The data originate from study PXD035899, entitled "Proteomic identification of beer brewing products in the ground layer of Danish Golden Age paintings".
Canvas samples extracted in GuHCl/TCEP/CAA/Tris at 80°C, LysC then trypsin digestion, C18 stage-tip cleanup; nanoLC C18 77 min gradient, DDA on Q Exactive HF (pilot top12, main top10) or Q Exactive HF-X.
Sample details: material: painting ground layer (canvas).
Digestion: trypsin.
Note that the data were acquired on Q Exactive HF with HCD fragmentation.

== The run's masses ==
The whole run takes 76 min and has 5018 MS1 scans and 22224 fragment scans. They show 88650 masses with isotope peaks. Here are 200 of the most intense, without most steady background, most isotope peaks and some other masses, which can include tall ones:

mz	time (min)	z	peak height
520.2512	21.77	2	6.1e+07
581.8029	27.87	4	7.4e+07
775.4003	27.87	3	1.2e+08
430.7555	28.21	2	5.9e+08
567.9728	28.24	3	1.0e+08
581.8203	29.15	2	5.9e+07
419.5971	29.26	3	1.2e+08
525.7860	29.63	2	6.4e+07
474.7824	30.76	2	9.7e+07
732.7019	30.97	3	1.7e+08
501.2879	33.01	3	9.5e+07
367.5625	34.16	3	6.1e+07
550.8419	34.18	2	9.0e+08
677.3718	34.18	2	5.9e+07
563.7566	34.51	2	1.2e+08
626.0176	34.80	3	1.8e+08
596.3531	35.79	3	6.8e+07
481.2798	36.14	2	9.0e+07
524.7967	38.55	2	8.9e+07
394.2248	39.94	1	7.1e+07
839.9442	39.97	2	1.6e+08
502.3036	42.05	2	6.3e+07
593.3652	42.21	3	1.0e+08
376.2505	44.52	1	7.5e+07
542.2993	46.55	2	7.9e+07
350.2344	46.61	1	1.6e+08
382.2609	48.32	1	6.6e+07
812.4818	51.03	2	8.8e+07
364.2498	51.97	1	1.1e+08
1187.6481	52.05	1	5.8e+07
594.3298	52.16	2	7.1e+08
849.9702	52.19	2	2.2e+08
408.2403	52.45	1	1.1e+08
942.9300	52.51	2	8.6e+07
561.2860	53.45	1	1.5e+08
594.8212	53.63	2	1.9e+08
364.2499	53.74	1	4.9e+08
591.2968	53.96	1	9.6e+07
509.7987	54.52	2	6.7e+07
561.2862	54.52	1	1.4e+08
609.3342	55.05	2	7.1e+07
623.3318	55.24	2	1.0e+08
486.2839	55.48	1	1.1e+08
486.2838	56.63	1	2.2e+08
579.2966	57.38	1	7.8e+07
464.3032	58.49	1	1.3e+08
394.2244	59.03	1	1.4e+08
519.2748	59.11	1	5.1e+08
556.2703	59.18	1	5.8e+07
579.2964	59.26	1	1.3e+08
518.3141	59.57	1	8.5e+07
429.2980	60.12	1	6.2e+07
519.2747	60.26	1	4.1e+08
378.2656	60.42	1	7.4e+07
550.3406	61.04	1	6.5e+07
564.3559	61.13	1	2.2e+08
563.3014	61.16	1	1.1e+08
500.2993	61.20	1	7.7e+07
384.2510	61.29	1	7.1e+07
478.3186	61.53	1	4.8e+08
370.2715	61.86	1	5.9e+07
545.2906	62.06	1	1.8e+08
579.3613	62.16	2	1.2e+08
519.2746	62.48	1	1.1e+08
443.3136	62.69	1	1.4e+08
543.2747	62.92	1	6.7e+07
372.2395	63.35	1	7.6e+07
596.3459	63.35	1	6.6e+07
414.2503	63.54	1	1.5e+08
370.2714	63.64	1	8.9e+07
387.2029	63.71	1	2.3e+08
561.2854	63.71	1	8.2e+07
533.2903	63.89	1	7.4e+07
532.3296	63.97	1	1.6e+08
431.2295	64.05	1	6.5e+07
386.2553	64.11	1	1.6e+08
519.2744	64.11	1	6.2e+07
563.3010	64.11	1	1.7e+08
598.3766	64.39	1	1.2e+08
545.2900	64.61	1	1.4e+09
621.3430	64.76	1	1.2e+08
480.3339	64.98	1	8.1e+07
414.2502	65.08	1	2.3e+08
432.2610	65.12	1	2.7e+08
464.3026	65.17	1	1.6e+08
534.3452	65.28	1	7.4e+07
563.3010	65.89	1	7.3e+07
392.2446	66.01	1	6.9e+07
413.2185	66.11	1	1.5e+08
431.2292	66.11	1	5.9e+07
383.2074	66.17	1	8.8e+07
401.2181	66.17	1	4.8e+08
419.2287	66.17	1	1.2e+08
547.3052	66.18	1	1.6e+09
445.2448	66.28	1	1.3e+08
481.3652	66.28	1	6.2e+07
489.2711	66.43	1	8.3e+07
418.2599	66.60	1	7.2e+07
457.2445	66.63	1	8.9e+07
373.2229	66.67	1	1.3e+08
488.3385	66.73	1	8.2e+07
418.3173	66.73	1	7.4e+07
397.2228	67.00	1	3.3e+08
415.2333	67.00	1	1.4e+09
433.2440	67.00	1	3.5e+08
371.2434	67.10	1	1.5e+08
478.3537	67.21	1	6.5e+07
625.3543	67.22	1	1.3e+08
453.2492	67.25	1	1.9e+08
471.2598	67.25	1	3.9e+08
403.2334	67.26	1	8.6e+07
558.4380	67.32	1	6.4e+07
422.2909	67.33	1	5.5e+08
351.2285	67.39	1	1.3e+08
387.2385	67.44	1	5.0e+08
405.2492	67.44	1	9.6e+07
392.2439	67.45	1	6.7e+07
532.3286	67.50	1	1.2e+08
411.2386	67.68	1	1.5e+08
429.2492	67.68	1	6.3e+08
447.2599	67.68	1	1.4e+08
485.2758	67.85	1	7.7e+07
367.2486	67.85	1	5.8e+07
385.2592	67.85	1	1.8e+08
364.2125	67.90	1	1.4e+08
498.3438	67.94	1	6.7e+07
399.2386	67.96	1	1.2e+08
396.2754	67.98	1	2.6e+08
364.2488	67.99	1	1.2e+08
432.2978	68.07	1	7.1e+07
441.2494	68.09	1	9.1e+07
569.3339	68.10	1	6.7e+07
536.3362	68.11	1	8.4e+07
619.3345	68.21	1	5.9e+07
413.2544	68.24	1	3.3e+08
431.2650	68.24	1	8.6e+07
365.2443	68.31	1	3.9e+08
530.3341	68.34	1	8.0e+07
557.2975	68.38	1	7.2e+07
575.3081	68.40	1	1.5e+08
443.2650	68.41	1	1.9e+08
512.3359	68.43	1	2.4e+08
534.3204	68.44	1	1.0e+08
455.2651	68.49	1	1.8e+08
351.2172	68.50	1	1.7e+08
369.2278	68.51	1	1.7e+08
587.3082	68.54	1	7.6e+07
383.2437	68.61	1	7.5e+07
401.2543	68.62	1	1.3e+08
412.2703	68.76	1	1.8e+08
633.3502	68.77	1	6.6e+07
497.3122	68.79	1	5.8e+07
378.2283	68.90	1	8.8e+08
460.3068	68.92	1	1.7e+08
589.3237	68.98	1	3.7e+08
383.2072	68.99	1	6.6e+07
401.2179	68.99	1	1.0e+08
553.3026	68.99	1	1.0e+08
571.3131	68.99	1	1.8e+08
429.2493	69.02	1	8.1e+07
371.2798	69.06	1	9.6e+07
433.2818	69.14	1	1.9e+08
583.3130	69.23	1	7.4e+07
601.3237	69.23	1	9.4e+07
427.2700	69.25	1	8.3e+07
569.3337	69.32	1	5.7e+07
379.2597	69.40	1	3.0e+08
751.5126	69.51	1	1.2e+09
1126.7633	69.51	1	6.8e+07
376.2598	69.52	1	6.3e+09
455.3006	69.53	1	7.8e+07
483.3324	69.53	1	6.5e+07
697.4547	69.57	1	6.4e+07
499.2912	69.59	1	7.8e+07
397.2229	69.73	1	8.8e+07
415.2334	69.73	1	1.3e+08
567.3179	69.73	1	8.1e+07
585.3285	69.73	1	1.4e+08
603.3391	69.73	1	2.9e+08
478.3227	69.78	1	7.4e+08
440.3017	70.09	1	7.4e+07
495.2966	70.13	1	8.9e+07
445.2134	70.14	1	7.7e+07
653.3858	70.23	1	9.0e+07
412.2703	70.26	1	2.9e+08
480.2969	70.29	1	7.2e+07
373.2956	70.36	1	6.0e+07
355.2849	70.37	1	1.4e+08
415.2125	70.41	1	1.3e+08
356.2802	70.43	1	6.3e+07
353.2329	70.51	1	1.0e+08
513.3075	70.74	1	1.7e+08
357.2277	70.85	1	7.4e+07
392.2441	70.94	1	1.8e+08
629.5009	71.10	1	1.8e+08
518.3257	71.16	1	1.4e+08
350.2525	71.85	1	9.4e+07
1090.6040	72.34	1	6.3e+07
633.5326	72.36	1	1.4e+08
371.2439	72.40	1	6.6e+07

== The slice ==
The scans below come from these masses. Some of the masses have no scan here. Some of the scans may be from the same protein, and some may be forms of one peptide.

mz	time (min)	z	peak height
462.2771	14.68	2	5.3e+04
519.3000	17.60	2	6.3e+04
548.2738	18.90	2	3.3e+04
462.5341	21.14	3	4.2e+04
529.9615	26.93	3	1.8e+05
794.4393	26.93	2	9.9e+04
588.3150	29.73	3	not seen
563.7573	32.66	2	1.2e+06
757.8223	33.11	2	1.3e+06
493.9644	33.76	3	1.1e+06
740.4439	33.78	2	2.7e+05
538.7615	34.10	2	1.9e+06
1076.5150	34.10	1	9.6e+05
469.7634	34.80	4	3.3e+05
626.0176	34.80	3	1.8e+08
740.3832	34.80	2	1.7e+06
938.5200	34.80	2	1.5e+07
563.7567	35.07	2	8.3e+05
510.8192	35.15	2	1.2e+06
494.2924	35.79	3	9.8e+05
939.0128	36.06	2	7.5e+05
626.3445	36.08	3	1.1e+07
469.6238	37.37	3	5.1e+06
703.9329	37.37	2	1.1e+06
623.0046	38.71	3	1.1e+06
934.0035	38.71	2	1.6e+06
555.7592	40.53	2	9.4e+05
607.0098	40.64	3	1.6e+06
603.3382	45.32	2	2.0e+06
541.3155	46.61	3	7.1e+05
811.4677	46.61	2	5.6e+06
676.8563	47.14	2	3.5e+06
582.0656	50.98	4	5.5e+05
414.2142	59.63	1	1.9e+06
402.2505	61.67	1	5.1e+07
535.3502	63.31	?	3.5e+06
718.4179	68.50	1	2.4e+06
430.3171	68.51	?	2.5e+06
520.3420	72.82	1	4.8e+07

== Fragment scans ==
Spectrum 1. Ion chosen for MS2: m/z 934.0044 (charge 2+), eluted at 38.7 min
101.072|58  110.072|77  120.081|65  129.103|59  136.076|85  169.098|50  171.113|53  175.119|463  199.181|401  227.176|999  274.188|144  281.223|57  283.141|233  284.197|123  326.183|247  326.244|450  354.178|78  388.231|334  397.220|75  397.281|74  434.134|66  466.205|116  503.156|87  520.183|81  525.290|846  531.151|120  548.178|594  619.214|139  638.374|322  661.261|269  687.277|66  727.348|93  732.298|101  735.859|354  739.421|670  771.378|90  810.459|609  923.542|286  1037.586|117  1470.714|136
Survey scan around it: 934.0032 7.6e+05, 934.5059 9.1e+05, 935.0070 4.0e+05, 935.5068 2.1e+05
Leading candidate: LLVAPGQC[Trioxidation]NLATIHNVR - 0.85
Protein: Alpha-amylase/trypsin inhibitor CM3 (P17314, Triticum aestivum) (or a close relative)
Fragment assignments: 175.119 [y1], 274.188 [y2], 388.231 [y3], 525.290 [y4], 638.374 [y5], 739.421 [y6], 810.459 [y7], 923.542 [y8], 1037.586 [y9], 1470.714 [y13], 735.859 [y13^2], 771.378 [y14^2], 227.176 [b2], 326.244 [b3], 397.281 [b4], 727.348 [y13-NH3^2], 199.181 [a2], 169.098 [int. AP], 171.113 [int. VA], 283.141 [int. PGQ], 284.197 [int. LVA], 354.178 [int. APGQ], 434.134 [int. PGQC[Trioxidation]], 548.178 [int. PGQC[Trioxidation]N], 661.261 [int. PGQC[Trioxidation]NL], 101.072 [imm. Q], 110.072 [imm. H]

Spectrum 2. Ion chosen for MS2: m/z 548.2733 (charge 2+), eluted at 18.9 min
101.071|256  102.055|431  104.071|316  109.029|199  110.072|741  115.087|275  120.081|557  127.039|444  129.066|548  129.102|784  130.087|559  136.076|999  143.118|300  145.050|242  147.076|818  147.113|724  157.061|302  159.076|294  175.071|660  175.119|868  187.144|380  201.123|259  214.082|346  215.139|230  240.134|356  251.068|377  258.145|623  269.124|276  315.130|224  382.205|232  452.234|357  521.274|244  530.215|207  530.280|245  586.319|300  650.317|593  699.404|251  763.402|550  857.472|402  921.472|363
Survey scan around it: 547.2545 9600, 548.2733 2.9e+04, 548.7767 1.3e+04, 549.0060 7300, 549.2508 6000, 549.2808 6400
Leading candidate: SSGTLEM[Oxidation]NLK - 0.99
Protein: Cell wall mannoprotein PIR1 (PIR1, Q03178, Saccharomyces cerevisiae)
Fragment assignments: 147.113 [y1], 521.274 [y4], 650.317 [y5], 763.402 [y6], 382.205 [y6^2], 921.472 [y8], 175.071 [b2], 129.102 [y1-H2O], 130.087 [y1-NH3], 586.319 [y5-CH4SO], 699.404 [y6-CH4SO], 857.472 [y8-CH4SO], 452.234 [y8-H2O^2], 157.061 [b2-H2O], 214.082 [b3-H2O], 315.130 [b4-H2O], 147.076 [a2], 102.055 [imm. E]

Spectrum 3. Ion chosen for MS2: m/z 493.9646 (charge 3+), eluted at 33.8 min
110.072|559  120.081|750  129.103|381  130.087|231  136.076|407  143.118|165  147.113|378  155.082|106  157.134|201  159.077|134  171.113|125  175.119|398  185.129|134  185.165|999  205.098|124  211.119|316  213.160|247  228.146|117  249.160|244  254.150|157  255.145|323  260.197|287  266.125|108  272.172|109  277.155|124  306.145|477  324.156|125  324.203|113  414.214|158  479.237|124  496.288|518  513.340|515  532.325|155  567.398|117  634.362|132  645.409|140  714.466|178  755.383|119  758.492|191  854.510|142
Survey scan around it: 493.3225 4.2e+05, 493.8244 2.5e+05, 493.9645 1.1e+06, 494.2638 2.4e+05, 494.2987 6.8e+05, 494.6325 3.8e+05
Leading candidate: VLYIHQNVPGVLK - 0.99
Protein: D-3-phosphoglycerate dehydrogenase 1 (SER3, P40054, Saccharomyces cerevisiae)
Fragment assignments: 147.113 [y1], 260.197 [y2], 513.340 [y5], 854.510 [y8], 496.288 [y9^2], 634.362 [y11^2], 213.160 [b2], 129.103 [y1-H2O], 130.087 [y1-NH3], 185.165 [a2], 155.082 [int. PG], 249.160 [int. LY-CO], 254.150 [int. VPG], 266.125 [int. HQ], 277.155 [int. LY], 414.214 [int. YIH], 479.237 [int. HQNV], 110.072 [imm. H], 136.076 [imm. Y]

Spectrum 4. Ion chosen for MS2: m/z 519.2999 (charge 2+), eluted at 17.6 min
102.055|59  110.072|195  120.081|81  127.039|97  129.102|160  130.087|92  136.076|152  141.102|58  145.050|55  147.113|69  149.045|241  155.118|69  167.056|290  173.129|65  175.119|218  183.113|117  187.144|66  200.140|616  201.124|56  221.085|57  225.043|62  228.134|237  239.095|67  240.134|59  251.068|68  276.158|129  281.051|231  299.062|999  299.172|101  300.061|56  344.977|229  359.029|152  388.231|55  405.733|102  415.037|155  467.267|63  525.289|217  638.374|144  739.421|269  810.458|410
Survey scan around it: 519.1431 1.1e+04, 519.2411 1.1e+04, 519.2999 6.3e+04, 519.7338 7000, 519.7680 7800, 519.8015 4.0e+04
Compared with scan 1, this peptide measures about 829.41 Da lighter. Recurring here: scan 1's y1, y3, y4, y5, y6 and y7.
Leading candidate: NLATIHNVR - 0.99
Protein: Alpha-amylase/trypsin inhibitor CM3 (P17314, Triticum aestivum) (or a close relative)
Fragment assignments: 175.119 [y1], 388.231 [y3], 525.289 [y4], 638.374 [y5], 739.421 [y6], 810.458 [y7], 405.733 [y7^2], 228.134 [b2], 299.172 [b3], 200.140 [a2], 110.072 [imm. H]

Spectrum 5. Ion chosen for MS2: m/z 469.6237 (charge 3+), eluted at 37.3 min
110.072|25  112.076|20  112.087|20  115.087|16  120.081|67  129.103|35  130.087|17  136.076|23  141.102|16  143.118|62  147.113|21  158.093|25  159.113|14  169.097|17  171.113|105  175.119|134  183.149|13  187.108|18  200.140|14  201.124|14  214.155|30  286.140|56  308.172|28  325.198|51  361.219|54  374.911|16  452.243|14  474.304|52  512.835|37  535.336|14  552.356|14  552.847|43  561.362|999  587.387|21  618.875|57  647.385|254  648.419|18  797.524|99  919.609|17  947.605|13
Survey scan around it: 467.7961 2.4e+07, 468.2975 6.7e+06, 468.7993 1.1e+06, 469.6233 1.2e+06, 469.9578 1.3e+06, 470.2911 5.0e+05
Leading candidate: LGDPARPLLLSVR - 0.99
Protein: Pyruvate, phosphate dikinase (LOC123132411, A0A3B5YYS5, Triticum aestivum)
Fragment assignments: 175.119 [y1], 361.219 [y3], 474.304 [y4], 587.387 [y5], 797.524 [y7], 512.835 [y9^2], 561.362 [y10^2], 618.875 [y11^2], 647.385 [y12^2], 171.113 [b2], 286.140 [b3], 158.093 [y1-NH3], 552.356 [y10-H2O^2], 552.847 [y10-NH3^2], 143.118 [a2], 141.102 [int. PA-CO], 159.113 [int. SV-CO], 169.097 [int. PA], 187.108 [int. SV], 201.124 [int. LS], 325.198 [int. PAR], 535.336 [int. PARPL], 648.419 [int. PARPLL], 112.087 [imm. R-NH3]

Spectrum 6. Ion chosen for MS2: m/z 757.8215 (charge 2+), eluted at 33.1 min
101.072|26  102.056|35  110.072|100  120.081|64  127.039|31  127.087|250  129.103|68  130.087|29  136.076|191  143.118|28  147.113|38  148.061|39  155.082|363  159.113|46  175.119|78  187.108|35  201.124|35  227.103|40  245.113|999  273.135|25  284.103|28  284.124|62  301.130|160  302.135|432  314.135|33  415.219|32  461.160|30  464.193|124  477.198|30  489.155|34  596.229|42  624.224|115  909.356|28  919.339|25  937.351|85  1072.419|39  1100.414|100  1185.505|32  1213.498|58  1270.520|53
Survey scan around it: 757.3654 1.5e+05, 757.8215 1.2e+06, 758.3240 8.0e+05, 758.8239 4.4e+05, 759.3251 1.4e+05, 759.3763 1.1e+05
Leading candidate: YHYC[Carbamidomethyl]PSEYLGPE - 0.99
Protein: Trypsin/alpha-amylase inhibitor (CMx, A0A7H1K1Z0, Triticum aestivum)
Fragment assignments: 148.061 [y1], 245.113 [y2], 302.135 [y3], 415.219 [y4], 301.130 [b2], 464.193 [b3], 624.224 [b4], 937.351 [b7], 1100.414 [b8], 1213.498 [b9], 1270.520 [b10], 227.103 [y2-H2O], 284.124 [y3-H2O], 919.339 [b7-H2O], 273.135 [a2], 596.229 [a4], 909.356 [a7], 1072.419 [a8], 1185.505 [a9], 127.087 [int. GP-CO], 155.082 [int. GP], 314.135 [int. PSE], 461.160 [int. HYC[Carbamidomethyl]], 477.198 [int. PSEY], 102.056 [imm. E], 110.072 [imm. H], 136.076 [imm. Y]

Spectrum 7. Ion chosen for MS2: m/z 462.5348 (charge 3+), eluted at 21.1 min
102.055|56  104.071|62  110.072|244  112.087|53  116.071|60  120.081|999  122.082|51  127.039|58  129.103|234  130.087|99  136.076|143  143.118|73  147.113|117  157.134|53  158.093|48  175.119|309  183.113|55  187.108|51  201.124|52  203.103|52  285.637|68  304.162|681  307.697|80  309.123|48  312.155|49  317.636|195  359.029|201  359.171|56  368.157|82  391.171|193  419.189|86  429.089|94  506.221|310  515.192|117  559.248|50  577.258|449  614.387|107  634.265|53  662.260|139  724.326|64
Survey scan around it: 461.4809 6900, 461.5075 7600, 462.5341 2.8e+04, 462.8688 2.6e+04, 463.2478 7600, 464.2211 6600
Leading candidate: TEHM[Oxidation]FFASDER - 0.99
Protein: Pyruvate, phosphate dikinase (LOC123132411, A0A3B5YYS5, Triticum aestivum)
Fragment assignments: 175.119 [y1], 304.162 [y2], 419.189 [y3], 506.221 [y4], 577.258 [y5], 724.326 [y6], 368.157 [b3], 515.192 [b4], 662.260 [b5], 158.093 [y1-NH3], 559.248 [y5-H2O], 203.103 [a2], 634.265 [a5], 102.055 [imm. E], 110.072 [imm. H], 112.087 [imm. R-NH3], 120.081 [imm. F]

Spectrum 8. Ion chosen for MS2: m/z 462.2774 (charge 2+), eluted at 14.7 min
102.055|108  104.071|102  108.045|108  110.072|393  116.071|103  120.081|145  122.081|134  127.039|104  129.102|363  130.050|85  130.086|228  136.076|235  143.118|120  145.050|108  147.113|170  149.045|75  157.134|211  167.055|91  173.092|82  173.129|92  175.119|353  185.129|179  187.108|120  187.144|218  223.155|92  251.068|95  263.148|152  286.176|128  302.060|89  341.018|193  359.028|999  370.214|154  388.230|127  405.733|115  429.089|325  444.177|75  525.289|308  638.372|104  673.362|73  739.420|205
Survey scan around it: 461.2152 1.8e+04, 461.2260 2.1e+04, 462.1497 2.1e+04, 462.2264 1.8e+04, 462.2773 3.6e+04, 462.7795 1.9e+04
Compared with scan 4, this peptide measures about 114.04 Da lighter. The peaks in common include scan 4's y1, y3, y4, y5, y6 and y7^2. Moved by the same mass: scan 4's b3 to 185.129 (b2 here).
Leading candidate: LATIHNVR - 0.99
Protein: Alpha-amylase/trypsin inhibitor CM3 (P17314, Triticum aestivum) (or a close relative)
Fragment assignments: 175.119 [y1], 388.230 [y3], 525.289 [y4], 263.148 [y4^2], 638.372 [y5], 739.420 [y6], 370.214 [y6^2], 405.733 [y7^2], 185.129 [b2], 286.176 [b3], 157.134 [a2], 110.072 [imm. H]

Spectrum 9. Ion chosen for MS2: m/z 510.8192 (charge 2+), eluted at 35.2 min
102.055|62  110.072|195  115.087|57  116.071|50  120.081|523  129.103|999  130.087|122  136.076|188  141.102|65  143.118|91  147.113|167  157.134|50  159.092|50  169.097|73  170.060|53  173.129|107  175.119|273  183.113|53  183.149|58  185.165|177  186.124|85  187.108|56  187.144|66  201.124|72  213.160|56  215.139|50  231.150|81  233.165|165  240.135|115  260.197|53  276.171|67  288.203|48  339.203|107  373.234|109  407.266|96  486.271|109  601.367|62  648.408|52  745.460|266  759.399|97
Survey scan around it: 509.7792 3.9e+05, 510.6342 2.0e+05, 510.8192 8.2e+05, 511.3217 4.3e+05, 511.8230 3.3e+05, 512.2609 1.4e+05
Leading candidate: KFPGAIFLK - 0.45; alternatively KFPAAVFLK - 0.40
Fragment assignments (first sequence): 147.113 [y1], 260.197 [y2], 407.266 [y3], 648.408 [y6], 745.460 [y7], 373.234 [y7^2], 276.171 [b2], 129.103 [y1-H2O], 130.087 [y1-NH3], 339.203 [int. PGAI], 486.271 [int. PGAIF], 120.081 [imm. F]

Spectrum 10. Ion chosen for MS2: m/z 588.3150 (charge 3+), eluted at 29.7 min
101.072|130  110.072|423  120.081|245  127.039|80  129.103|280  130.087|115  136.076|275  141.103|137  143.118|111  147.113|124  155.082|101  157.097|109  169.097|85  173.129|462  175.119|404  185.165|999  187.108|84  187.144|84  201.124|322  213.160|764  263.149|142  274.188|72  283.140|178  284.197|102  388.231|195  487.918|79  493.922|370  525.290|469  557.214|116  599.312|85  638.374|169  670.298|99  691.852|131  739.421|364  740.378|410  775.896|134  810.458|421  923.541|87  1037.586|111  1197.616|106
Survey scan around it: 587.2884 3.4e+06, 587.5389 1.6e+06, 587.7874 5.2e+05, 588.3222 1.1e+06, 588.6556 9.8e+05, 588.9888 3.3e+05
Compared with scan 4, this peptide measures about 725.34 Da heavier. Recurring here: that scan's y1, y3, y4, y5, y6 and y7.
Leading candidate: LVAPGQC[Carbamidomethyl]NLATIHNVR - 0.90
Protein: Alpha-amylase/trypsin inhibitor CM3 (P17314, Triticum aestivum) (or a close relative)
Fragment assignments: 175.119 [y1], 274.188 [y2], 388.231 [y3], 525.290 [y4], 263.149 [y4^2], 638.374 [y5], 739.421 [y6], 810.458 [y7], 923.541 [y8], 1037.586 [y9], 1197.616 [y10], 599.312 [y10^2], 691.852 [y12^2], 740.378 [y13^2], 493.922 [y13^3], 775.896 [y14^2], 213.160 [b2], 284.197 [b3], 185.165 [a2], 141.103 [int. AP-CO], 155.082 [int. PG], 169.097 [int. AP], 283.140 [int. PGQ], 557.214 [int. PGQC[Carbamidomethyl]N], 670.298 [int. PGQC[Carbamidomethyl]NL], 101.072 [imm. Q], 110.072 [imm. H]

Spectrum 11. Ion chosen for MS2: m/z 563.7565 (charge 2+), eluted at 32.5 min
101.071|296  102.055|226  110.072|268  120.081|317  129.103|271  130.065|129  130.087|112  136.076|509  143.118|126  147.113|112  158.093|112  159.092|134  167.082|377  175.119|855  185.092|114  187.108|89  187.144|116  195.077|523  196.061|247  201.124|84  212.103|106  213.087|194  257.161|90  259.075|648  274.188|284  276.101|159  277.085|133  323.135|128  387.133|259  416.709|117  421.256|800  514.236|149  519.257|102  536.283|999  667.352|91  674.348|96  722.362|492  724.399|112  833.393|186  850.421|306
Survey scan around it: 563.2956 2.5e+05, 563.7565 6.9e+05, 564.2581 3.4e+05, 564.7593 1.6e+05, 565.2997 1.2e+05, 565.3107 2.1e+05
Leading candidate: EM[Oxidation]QWDFVR - 0.99
Protein: Alpha-amylase/trypsin inhibitor CM3 (P17314, Triticum aestivum)
Fragment assignments: 175.119 [y1], 274.188 [y2], 421.256 [y3], 536.283 [y4], 722.362 [y5], 850.421 [y6], 277.085 [b2], 158.093 [y1-NH3], 257.161 [y2-NH3], 519.257 [y4-NH3], 833.393 [y6-NH3], 416.709 [y6-H2O^2], 213.087 [b2-CH4SO], 259.075 [b2-H2O], 387.133 [b3-H2O], 102.055 [a1], 276.101 [int. M[Oxidation]Q], 101.071 [imm. Q], 120.081 [imm. F], 159.092 [imm. W]

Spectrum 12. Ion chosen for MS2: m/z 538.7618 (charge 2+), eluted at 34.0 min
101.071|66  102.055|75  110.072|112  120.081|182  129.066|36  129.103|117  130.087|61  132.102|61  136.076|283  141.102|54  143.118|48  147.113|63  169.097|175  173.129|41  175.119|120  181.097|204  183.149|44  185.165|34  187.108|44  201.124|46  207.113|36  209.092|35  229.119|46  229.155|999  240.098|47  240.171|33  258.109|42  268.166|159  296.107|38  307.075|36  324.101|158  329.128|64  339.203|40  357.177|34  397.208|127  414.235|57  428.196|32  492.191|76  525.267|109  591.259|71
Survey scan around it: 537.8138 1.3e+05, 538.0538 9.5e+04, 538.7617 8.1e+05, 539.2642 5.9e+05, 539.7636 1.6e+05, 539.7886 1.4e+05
Leading candidate: YC[Carbamidomethyl]PAVEQPL - 0.99
Protein: Alpha-amylase/trypsin inhibitor CM3 (P17314, Triticum aestivum) (or a close relative)
Fragment assignments: 132.102 [y1], 229.155 [y2], 324.101 [b2], 492.191 [b4], 591.259 [b5], 339.203 [y3-H2O], 296.107 [a2], 141.102 [int. PA-CO], 169.097 [int. PA], 201.124 [int. VE-CO], 229.119 [int. VE], 240.098 [int. EQ-H2O], 258.109 [int. EQ], 268.166 [int. PAV], 329.128 [int. C[Carbamidomethyl]PA], 357.177 [int. VEQ], 397.208 [int. PAVE], 428.196 [int. C[Carbamidomethyl]PAV], 525.267 [int. PAVEQ], 101.071 [imm. Q], 102.055 [imm. E], 136.076 [imm. Y]

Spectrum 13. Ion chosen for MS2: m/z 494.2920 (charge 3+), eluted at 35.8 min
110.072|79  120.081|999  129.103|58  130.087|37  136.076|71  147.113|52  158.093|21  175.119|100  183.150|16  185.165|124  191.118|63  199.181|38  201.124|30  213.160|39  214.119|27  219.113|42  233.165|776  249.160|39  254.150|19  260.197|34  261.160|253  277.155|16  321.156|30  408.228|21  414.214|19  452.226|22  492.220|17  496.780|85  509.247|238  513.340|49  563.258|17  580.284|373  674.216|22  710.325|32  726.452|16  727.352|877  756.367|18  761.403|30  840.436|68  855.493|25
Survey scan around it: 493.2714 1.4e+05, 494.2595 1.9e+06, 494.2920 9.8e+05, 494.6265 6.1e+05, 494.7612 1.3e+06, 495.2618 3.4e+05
Compared with scan 3, the neutral mass is about 0.98 Da heavier. Recurring here: that scan's b2, y1, y2 and y5. Moved by the same mass, divided by the ion's charge: that scan's y8 to 855.493, y9^2 to 496.780.
Leading candidate: VLYIHQ[Deamidated]NVPGVLK - 0.85
Protein: D-3-phosphoglycerate dehydrogenase 1 (SER3, P40054, Saccharomyces cerevisiae)
Fragment assignments: 147.113 [y1], 260.197 [y2], 513.340 [y5], 726.452 [y7], 855.493 [y8], 496.780 [y9^2], 213.160 [b2], 129.103 [y1-H2O], 130.087 [y1-NH3], 185.165 [a2], 110.072 [imm. H], 136.076 [imm. Y]

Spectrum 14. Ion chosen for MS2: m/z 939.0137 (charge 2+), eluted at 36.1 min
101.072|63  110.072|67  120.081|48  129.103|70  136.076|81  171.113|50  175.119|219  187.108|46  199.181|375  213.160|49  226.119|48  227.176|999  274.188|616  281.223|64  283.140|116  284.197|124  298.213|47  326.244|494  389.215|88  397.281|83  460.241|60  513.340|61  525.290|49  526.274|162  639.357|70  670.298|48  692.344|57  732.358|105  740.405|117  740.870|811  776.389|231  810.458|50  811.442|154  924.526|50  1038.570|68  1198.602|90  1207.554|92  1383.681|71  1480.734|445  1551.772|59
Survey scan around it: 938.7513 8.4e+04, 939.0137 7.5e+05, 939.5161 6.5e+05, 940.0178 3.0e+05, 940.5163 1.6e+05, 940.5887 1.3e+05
Relative to scan 1, the neutral mass is about 10.02 Da heavier. The peaks in common include that scan's b2, b3, b4, y1 and y2. Shifted by that mass, divided by the ion's charge: scan 1's y13 to 1480.734, y13^2 to 740.870, y14^2 to 776.389.
Leading candidate: LLVAPGQC[Carbamidomethyl]NLATIHN[Deamidated]VR - 0.99
Protein: Alpha-amylase/trypsin inhibitor CM3 (P17314, Triticum aestivum) (or a close relative)
Fragment assignments: 175.119 [y1], 274.188 [y2], 389.215 [y3], 526.274 [y4], 639.357 [y5], 740.405 [y6], 811.442 [y7], 924.526 [y8], 1038.570 [y9], 1198.602 [y10], 1383.681 [y12], 692.344 [y12^2], 1480.734 [y13], 740.870 [y13^2], 1551.772 [y14], 776.389 [y14^2], 227.176 [b2], 326.244 [b3], 397.281 [b4], 732.358 [y13-NH3^2], 199.181 [a2], 171.113 [int. VA], 213.160 [int. LV], 226.119 [int. APG], 283.140 [int. PGQ], 284.197 [int. LVA], 670.298 [int. PGQC[Carbamidomethyl]NL], 101.072 [imm. Q], 110.072 [imm. H]

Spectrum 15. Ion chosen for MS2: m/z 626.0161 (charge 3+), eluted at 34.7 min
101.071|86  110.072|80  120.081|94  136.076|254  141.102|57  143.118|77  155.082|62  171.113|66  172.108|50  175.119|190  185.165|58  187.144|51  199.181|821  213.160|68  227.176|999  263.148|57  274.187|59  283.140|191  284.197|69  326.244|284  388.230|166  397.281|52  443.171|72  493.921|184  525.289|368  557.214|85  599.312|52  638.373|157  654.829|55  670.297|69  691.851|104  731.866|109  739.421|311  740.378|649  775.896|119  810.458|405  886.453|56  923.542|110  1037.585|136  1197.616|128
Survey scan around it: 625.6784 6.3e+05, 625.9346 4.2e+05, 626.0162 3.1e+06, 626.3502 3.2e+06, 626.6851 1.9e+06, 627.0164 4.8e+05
Compared with scan 14, the neutral mass is about 0.99 Da lighter. Shared peaks include that scan's b2, b3, b4, y1 and y2. Shifted by that mass: scan 14's y3 to 388.230, y4 to 525.289, y5 to 638.373, y6 to 739.421, y7 to 810.458.
Leading candidate: LLVAPGQC[Carbamidomethyl]NLATIHNVR - 0.99
Protein: Alpha-amylase/trypsin inhibitor CM3 (P17314, Triticum aestivum) (or a close relative)
Fragment assignments: 175.119 [y1], 274.187 [y2], 388.230 [y3], 525.289 [y4], 263.148 [y4^2], 638.373 [y5], 739.421 [y6], 810.458 [y7], 923.542 [y8], 1037.585 [y9], 1197.616 [y10], 599.312 [y10^2], 691.851 [y12^2], 740.378 [y13^2], 775.896 [y14^2], 227.176 [b2], 326.244 [b3], 397.281 [b4], 654.829 [y11-NH3^2], 731.866 [y13-NH3^2], 199.181 [a2], 143.118 [int. VA-CO], 155.082 [int. PG], 171.113 [int. VA], 185.165 [int. LV-CO], 213.160 [int. LV], 283.140 [int. PGQ], 284.197 [int. LVA], 443.171 [int. PGQC[Carbamidomethyl]], 557.214 [int. PGQC[Carbamidomethyl]N], 670.297 [int. PGQC[Carbamidomethyl]NL], 101.071 [imm. Q], 110.072 [imm. H]

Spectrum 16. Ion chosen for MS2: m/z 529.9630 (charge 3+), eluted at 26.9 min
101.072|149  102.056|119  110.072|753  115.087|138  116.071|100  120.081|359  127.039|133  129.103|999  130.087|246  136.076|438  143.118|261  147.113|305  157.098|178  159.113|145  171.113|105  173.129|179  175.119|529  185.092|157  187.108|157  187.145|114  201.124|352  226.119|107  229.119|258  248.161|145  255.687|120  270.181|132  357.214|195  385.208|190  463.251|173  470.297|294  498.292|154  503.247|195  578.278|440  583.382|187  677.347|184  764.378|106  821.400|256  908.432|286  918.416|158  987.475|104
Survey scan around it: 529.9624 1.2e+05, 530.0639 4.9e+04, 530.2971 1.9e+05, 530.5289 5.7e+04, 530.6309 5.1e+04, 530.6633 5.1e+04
Leading candidate: IKDILPSGSVDNTTK - 0.99
Protein: Serpin-Z1C (Q9ST58, Triticum aestivum)
Fragment assignments: 147.113 [y1], 248.161 [y2], 463.251 [y4], 578.278 [y5], 677.347 [y6], 764.378 [y7], 821.400 [y8], 908.432 [y9], 503.247 [y10^2], 357.214 [b3], 470.297 [b4], 583.382 [b5], 129.103 [y1-H2O], 130.087 [y1-NH3], 116.071 [y2-NH3^2], 987.475 [y10-H2O]

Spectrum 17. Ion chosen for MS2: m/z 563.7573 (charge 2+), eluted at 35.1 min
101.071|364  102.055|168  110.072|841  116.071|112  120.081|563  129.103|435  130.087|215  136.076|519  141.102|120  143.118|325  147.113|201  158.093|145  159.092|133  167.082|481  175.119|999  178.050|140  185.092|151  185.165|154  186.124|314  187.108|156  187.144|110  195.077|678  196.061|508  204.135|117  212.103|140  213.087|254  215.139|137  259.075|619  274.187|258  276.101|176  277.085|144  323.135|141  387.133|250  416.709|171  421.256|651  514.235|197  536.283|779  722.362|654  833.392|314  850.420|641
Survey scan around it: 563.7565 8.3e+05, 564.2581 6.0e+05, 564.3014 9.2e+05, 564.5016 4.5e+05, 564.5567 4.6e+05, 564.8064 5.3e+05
The same precursor as scan 11, but 3 min later. Recurring here: scan 11's b2, y1, y2, y3, y4, y5 and y6.
Leading candidate: EM[Oxidation]QWDFVR - 0.99
Protein: Alpha-amylase/trypsin inhibitor CM3 (P17314, Triticum aestivum)
Fragment assignments: 175.119 [y1], 274.187 [y2], 421.256 [y3], 536.283 [y4], 722.362 [y5], 850.420 [y6], 277.085 [b2], 158.093 [y1-NH3], 833.392 [y6-NH3], 416.709 [y6-H2O^2], 213.087 [b2-CH4SO], 259.075 [b2-H2O], 387.133 [b3-H2O], 102.055 [a1], 276.101 [int. M[Oxidation]Q], 101.071 [imm. Q], 120.081 [imm. F], 159.092 [imm. W]

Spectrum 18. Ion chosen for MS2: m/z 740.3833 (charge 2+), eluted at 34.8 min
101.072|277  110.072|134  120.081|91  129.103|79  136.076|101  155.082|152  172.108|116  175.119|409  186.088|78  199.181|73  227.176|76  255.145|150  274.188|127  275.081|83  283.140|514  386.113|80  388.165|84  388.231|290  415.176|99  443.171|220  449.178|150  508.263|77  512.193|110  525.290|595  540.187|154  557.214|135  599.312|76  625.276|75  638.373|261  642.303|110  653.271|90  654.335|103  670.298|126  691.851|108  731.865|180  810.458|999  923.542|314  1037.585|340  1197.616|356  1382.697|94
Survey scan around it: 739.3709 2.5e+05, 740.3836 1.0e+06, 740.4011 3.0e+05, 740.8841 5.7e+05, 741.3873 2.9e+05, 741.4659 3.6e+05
Relative to scan 10, this peptide measures about 283.17 Da lighter. Recurring here: that scan's y4, y5, y7, y8, y9, y10, y10^2 and y12^2.
Leading candidate: PGQC[Carbamidomethyl]NLATIHNVR - 0.99
Protein: Alpha-amylase/trypsin inhibitor CM3 (P17314, Triticum aestivum) (or a close relative)
Fragment assignments: 175.119 [y1], 274.188 [y2], 388.231 [y3], 525.290 [y4], 638.373 [y5], 810.458 [y7], 923.542 [y8], 1037.585 [y9], 1197.616 [y10], 599.312 [y10^2], 1382.697 [y12], 691.851 [y12^2], 155.082 [b2], 283.140 [b3], 443.171 [b4], 557.214 [b5], 670.298 [b6], 508.263 [y4-NH3], 654.335 [y11-H2O^2], 540.187 [b5-NH3], 653.271 [b6-NH3], 255.145 [a3], 415.176 [a4], 642.303 [a6], 731.865 [precursor-NH3^2], 186.088 [int. GQ], 275.081 [int. C[Carbamidomethyl]N], 388.165 [int. C[Carbamidomethyl]NL], 101.072 [imm. Q], 110.072 [imm. H]

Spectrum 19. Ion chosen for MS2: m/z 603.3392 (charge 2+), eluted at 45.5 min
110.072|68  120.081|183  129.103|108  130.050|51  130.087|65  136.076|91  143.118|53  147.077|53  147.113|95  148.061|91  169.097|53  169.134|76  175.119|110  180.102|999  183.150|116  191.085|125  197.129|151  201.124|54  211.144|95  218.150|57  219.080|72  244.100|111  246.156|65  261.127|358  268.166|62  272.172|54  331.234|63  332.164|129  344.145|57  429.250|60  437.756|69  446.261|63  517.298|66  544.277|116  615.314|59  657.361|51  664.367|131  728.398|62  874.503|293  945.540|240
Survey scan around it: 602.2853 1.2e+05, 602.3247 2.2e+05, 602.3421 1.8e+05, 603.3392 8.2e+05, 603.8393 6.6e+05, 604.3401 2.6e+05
Leading candidate: IM[Oxidation]APIFADLAK - 0.99
Protein: Thioredoxin H-type (O64394, Triticum aestivum)
Fragment assignments: 147.113 [y1], 218.150 [y2], 331.234 [y3], 446.261 [y4], 517.298 [y5], 664.367 [y6], 874.503 [y8], 437.756 [y8^2], 945.540 [y9], 261.127 [b2], 332.164 [b3], 129.103 [y1-H2O], 130.087 [y1-NH3], 201.124 [y2-NH3], 197.129 [b2-CH4SO], 268.166 [b3-CH4SO], 429.250 [int. APIF], 544.277 [int. PIFAD], 657.361 [int. PIFADL], 120.081 [imm. F]

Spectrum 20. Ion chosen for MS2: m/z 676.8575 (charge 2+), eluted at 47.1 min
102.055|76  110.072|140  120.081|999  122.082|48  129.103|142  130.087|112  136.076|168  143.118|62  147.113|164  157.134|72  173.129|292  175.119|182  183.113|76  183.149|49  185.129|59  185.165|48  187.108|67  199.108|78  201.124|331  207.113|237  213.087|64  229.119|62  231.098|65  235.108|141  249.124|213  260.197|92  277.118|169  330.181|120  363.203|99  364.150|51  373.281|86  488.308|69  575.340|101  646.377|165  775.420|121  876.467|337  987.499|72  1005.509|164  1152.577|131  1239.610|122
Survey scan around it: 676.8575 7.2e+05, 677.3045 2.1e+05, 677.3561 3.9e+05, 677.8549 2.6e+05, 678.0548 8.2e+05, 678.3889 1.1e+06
Leading candidate: ISFETEASDLLK - 0.99
Protein: Serpin-Z1C (Q9ST58, Triticum aestivum)
Fragment assignments: 147.113 [y1], 260.197 [y2], 373.281 [y3], 488.308 [y4], 575.340 [y5], 646.377 [y6], 775.420 [y7], 876.467 [y8], 1005.509 [y9], 1152.577 [y10], 1239.610 [y11], 201.124 [b2], 129.103 [y1-H2O], 130.087 [y1-NH3], 987.499 [y9-H2O], 183.113 [b2-H2O], 330.181 [b3-H2O], 173.129 [a2], 207.113 [int. SF-CO], 213.087 [int. ET-H2O], 229.119 [int. DL], 231.098 [int. ET], 235.108 [int. SF], 249.124 [int. FE-CO], 277.118 [int. FE], 364.150 [int. SFE], 102.055 [imm. E], 120.081 [imm. F]

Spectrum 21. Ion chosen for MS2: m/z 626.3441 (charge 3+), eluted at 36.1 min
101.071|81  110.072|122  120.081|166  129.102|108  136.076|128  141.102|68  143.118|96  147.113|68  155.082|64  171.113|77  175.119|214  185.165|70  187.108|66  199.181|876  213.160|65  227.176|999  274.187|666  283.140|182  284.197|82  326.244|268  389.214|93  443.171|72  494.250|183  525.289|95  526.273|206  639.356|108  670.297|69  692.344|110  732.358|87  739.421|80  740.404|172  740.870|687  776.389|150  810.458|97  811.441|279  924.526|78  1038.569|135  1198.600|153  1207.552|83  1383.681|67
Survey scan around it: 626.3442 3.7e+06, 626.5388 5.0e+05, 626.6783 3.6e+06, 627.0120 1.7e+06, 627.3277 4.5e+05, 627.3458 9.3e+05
The same neutral mass as scan 14, at another charge and at about the same time. The peaks in common include scan 14's y7, y8, y9, y10, y12, y12^2, y13^2 and y14^2.
Leading candidate: LLVAPGQC[Carbamidomethyl]NLATIHN[Deamidated]VR - 0.99
Protein: Alpha-amylase/trypsin inhibitor CM3 (P17314, Triticum aestivum) (or a close relative)
Fragment assignments: 175.119 [y1], 274.187 [y2], 389.214 [y3], 526.273 [y4], 639.356 [y5], 740.404 [y6], 811.441 [y7], 924.526 [y8], 1038.569 [y9], 1198.600 [y10], 1383.681 [y12], 692.344 [y12^2], 740.870 [y13^2], 776.389 [y14^2], 227.176 [b2], 326.244 [b3], 732.358 [y13-NH3^2], 199.181 [a2], 143.118 [int. VA-CO], 155.082 [int. PG], 171.113 [int. VA], 185.165 [int. LV-CO], 213.160 [int. LV], 283.140 [int. PGQ], 284.197 [int. LVA], 443.171 [int. PGQC[Carbamidomethyl]], 670.297 [int. PGQC[Carbamidomethyl]NL], 101.071 [imm. Q], 110.072 [imm. H]

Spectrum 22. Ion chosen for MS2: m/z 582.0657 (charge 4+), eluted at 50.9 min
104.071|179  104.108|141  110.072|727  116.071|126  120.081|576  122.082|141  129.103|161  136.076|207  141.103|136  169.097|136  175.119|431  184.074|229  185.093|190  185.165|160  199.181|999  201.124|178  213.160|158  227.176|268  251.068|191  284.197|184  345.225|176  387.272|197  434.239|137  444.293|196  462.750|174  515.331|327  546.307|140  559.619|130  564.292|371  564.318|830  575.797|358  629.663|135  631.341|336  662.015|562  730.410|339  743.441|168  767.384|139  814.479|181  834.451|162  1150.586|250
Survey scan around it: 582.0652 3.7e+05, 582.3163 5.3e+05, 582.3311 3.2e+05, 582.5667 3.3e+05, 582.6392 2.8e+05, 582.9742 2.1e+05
Leading candidate: LLDPPLHEFLPEGHVEDIVR - 0.99
Protein: Pyruvate, phosphate dikinase (LOC123132411, A0A3B5YYS5, Triticum aestivum)
Fragment assignments: 175.119 [y1], 387.272 [y3], 631.341 [y5], 730.410 [y6], 434.239 [y7^2], 462.750 [y8^2], 1150.586 [y10], 575.797 [y10^2], 559.619 [y14^3], 629.663 [y16^3], 662.015 [y17^3], 227.176 [b2], 199.181 [a2], 185.165 [int. IV-CO], 213.160 [int. IV], 110.072 [imm. H], 120.081 [imm. F]

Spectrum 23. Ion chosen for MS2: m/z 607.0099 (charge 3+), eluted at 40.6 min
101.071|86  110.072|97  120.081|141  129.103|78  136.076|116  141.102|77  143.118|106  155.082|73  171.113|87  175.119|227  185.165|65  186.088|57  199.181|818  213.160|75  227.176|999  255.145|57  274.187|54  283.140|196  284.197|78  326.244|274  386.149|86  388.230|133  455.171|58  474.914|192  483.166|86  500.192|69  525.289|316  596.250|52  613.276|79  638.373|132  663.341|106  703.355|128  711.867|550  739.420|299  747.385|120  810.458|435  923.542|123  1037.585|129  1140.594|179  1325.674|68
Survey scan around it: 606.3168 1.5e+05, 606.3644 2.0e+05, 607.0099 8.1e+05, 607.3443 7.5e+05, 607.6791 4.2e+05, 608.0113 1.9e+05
Relative to scan 15, the neutral mass is about 57.02 Da lighter. The peaks in common include scan 15's y2, y3, y4, y5, y6, y7, y8 and y9. Moved by the same mass, divided by the ion's charge: that scan's y10 to 1140.594, y12^2 to 663.341, y13^2 to 711.867, y14^2 to 747.385.
Leading candidate: LLVAPGQCNLATIHNVR - 0.99
Protein: Alpha-amylase/trypsin inhibitor CM3 (P17314, Triticum aestivum) (or a close relative)
Fragment assignments: 175.119 [y1], 274.187 [y2], 388.230 [y3], 525.289 [y4], 638.373 [y5], 739.420 [y6], 810.458 [y7], 923.542 [y8], 1037.585 [y9], 1140.594 [y10], 1325.674 [y12], 663.341 [y12^2], 711.867 [y13^2], 747.385 [y14^2], 227.176 [b2], 326.244 [b3], 703.355 [y13-NH3^2], 199.181 [a2], 143.118 [int. VA-CO], 155.082 [int. PG], 171.113 [int. VA], 185.165 [int. LV-CO], 186.088 [int. GQ], 213.160 [int. LV], 283.140 [int. PGQ], 284.197 [int. LVA], 386.149 [int. PGQC], 500.192 [int. PGQCN], 613.276 [int. PGQCNL], 101.071 [imm. Q], 110.072 [imm. H]

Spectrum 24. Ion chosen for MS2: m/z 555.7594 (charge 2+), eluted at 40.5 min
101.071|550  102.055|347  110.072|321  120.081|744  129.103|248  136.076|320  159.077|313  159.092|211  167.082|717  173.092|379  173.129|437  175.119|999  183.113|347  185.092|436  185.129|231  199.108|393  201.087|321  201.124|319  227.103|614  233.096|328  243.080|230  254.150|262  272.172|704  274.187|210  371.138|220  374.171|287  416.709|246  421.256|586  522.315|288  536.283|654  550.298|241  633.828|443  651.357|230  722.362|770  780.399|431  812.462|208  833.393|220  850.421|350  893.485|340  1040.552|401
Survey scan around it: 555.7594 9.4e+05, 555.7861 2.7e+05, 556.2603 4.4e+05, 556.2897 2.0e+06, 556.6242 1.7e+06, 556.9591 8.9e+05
Relative to scan 11, this peptide measures about 15.99 Da lighter. Shared peaks include scan 11's y1, y2, y3, y4, y5 and y6.
Leading candidate: EMQWDFVR - 0.99
Protein: Alpha-amylase/trypsin inhibitor CM3 (P17314, Triticum aestivum)
Fragment assignments: 175.119 [y1], 274.187 [y2], 421.256 [y3], 536.283 [y4], 722.362 [y5], 850.421 [y6], 833.393 [y6-NH3], 416.709 [y6-H2O^2], 243.080 [b2-H2O], 371.138 [b3-H2O], 102.055 [a1], 233.096 [a2], 101.071 [imm. Q], 120.081 [imm. F], 159.092 [imm. W]

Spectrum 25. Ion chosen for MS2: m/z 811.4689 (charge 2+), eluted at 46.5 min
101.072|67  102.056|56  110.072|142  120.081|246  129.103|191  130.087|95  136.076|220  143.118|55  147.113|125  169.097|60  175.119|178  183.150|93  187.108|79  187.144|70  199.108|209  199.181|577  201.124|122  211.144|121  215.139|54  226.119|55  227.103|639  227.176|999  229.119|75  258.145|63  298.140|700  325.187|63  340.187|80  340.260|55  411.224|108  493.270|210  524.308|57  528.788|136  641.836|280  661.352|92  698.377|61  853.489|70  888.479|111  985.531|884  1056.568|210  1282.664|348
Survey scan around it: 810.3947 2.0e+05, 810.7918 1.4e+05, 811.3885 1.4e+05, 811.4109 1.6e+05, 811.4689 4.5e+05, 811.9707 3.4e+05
Leading candidate: ILLPEAPGGLSNLAEK - 0.90
Protein: Serpin-Z1C (Q9ST58, Triticum aestivum)
Fragment assignments: 147.113 [y1], 661.352 [y6], 888.479 [y9], 985.531 [y10], 493.270 [y10^2], 1056.568 [y11], 528.788 [y11^2], 1282.664 [y13], 641.836 [y13^2], 698.377 [y14^2], 227.176 [b2], 340.260 [b3], 129.103 [y1-H2O], 130.087 [y1-NH3], 258.145 [y2-H2O], 199.181 [a2], 169.097 [int. AP], 183.150 [int. LP-CO], 199.108 [int. PE-CO], 201.124 [int. LS], 211.144 [int. LP], 226.119 [int. APG], 227.103 [int. PE], 298.140 [int. PEA], 325.187 [int. PGGL], 340.187 [int. LPE], 411.224 [int. LPEA], 102.056 [imm. E]

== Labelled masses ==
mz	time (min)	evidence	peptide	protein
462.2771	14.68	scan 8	LATIHNVR	Alpha-amylase/trypsin inhibitor CM3 (P17314) (or a close relative)
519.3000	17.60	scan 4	NLATIHNVR	Alpha-amylase/trypsin inhibitor CM3 (P17314) (or a close relative)
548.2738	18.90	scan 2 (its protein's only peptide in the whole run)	SSGTLEM[Oxidation]NLK	PIR1 (rests on one peptide)
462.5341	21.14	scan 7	TEHM[Oxidation]FFASDER	Pyruvate, phosphate dikinase (A0A3B5YYS5)
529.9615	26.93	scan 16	IKDILPSGSVDNTTK	Serpin-Z1C (Q9ST58)
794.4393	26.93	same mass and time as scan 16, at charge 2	IKDILPSGSVDNTTK	Serpin-Z1C (Q9ST58)
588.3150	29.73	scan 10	LVAPGQC[Carbamidomethyl]NLATIHNVR	Alpha-amylase/trypsin inhibitor CM3 (P17314) (or a close relative)
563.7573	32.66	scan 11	EM[Oxidation]QWDFVR	Alpha-amylase/trypsin inhibitor CM3 (P17314)
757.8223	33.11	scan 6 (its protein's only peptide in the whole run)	YHYC[Carbamidomethyl]PSEYLGPE	CMx (rests on one peptide)
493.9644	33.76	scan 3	VLYIHQNVPGVLK	SER3
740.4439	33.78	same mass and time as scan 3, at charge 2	VLYIHQNVPGVLK	SER3
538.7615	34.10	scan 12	YC[Carbamidomethyl]PAVEQPL	Alpha-amylase/trypsin inhibitor CM3 (P17314) (or a close relative)
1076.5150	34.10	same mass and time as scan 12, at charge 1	YC[Carbamidomethyl]PAVEQPL	Alpha-amylase/trypsin inhibitor CM3 (P17314) (or a close relative)
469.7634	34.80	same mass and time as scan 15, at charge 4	LLVAPGQC[Carbamidomethyl]NLATIHNVR	Alpha-amylase/trypsin inhibitor CM3 (P17314) (or a close relative)
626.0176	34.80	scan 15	LLVAPGQC[Carbamidomethyl]NLATIHNVR	Alpha-amylase/trypsin inhibitor CM3 (P17314) (or a close relative)
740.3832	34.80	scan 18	PGQC[Carbamidomethyl]NLATIHNVR	Alpha-amylase/trypsin inhibitor CM3 (P17314) (or a close relative)
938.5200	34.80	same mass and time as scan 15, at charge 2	LLVAPGQC[Carbamidomethyl]NLATIHNVR	Alpha-amylase/trypsin inhibitor CM3 (P17314) (or a close relative)
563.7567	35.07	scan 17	EM[Oxidation]QWDFVR	Alpha-amylase/trypsin inhibitor CM3 (P17314)
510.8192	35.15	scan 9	KFPGAIFLK (only a guess)	-
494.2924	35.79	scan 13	VLYIHQ[Deamidated]NVPGVLK	SER3
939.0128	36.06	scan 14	LLVAPGQC[Carbamidomethyl]NLATIHN[Deamidated]VR	Alpha-amylase/trypsin inhibitor CM3 (P17314) (or a close relative)
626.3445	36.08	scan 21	LLVAPGQC[Carbamidomethyl]NLATIHN[Deamidated]VR	Alpha-amylase/trypsin inhibitor CM3 (P17314) (or a close relative)
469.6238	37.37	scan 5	LGDPARPLLLSVR	Pyruvate, phosphate dikinase (A0A3B5YYS5)
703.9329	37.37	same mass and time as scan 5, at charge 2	LGDPARPLLLSVR	Pyruvate, phosphate dikinase (A0A3B5YYS5)
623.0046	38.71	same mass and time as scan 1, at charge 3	LLVAPGQC[Trioxidation]NLATIHNVR	Alpha-amylase/trypsin inhibitor CM3 (P17314) (or a close relative)
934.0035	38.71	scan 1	LLVAPGQC[Trioxidation]NLATIHNVR	Alpha-amylase/trypsin inhibitor CM3 (P17314) (or a close relative)
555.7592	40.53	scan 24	EMQWDFVR	Alpha-amylase/trypsin inhibitor CM3 (P17314)
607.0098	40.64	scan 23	LLVAPGQCNLATIHNVR	Alpha-amylase/trypsin inhibitor CM3 (P17314) (or a close relative)
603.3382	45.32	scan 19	IM[Oxidation]APIFADLAK	Thioredoxin H-type (O64394)
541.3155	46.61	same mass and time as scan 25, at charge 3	ILLPEAPGGLSNLAEK	Serpin-Z1C (Q9ST58)
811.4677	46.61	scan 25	ILLPEAPGGLSNLAEK	Serpin-Z1C (Q9ST58)
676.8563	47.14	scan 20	ISFETEASDLLK	Serpin-Z1C (Q9ST58)
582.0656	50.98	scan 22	LLDPPLHEFLPEGHVEDIVR	Pyruvate, phosphate dikinase (A0A3B5YYS5)
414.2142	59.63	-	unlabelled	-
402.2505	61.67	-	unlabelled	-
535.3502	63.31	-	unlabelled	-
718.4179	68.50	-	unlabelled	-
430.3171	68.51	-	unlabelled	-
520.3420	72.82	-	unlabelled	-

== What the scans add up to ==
- Scans 1, 4, 8, 10, 11, 12, 14, 15, 17, 18, 21, 23 and 24: 7 peptides of Alpha-amylase/trypsin inhibitor CM3 (P17314, Triticum aestivum). These scans cover residues 133-166 of its 168 residues. 6 of the peptides could also come from a close relative.
- Scans 5, 7 and 22: 3 peptides of Pyruvate, phosphate dikinase (LOC123132411, A0A3B5YYS5, Triticum aestivum). These scans cover residues 146-158, 628-638 and 685-704 of its 939 residues.
- Scans 16, 20 and 25: 3 peptides of Serpin-Z1C (Q9ST58, Triticum aestivum). These scans cover residues 157-171, 245-260 and 289-300 of its 398 residues.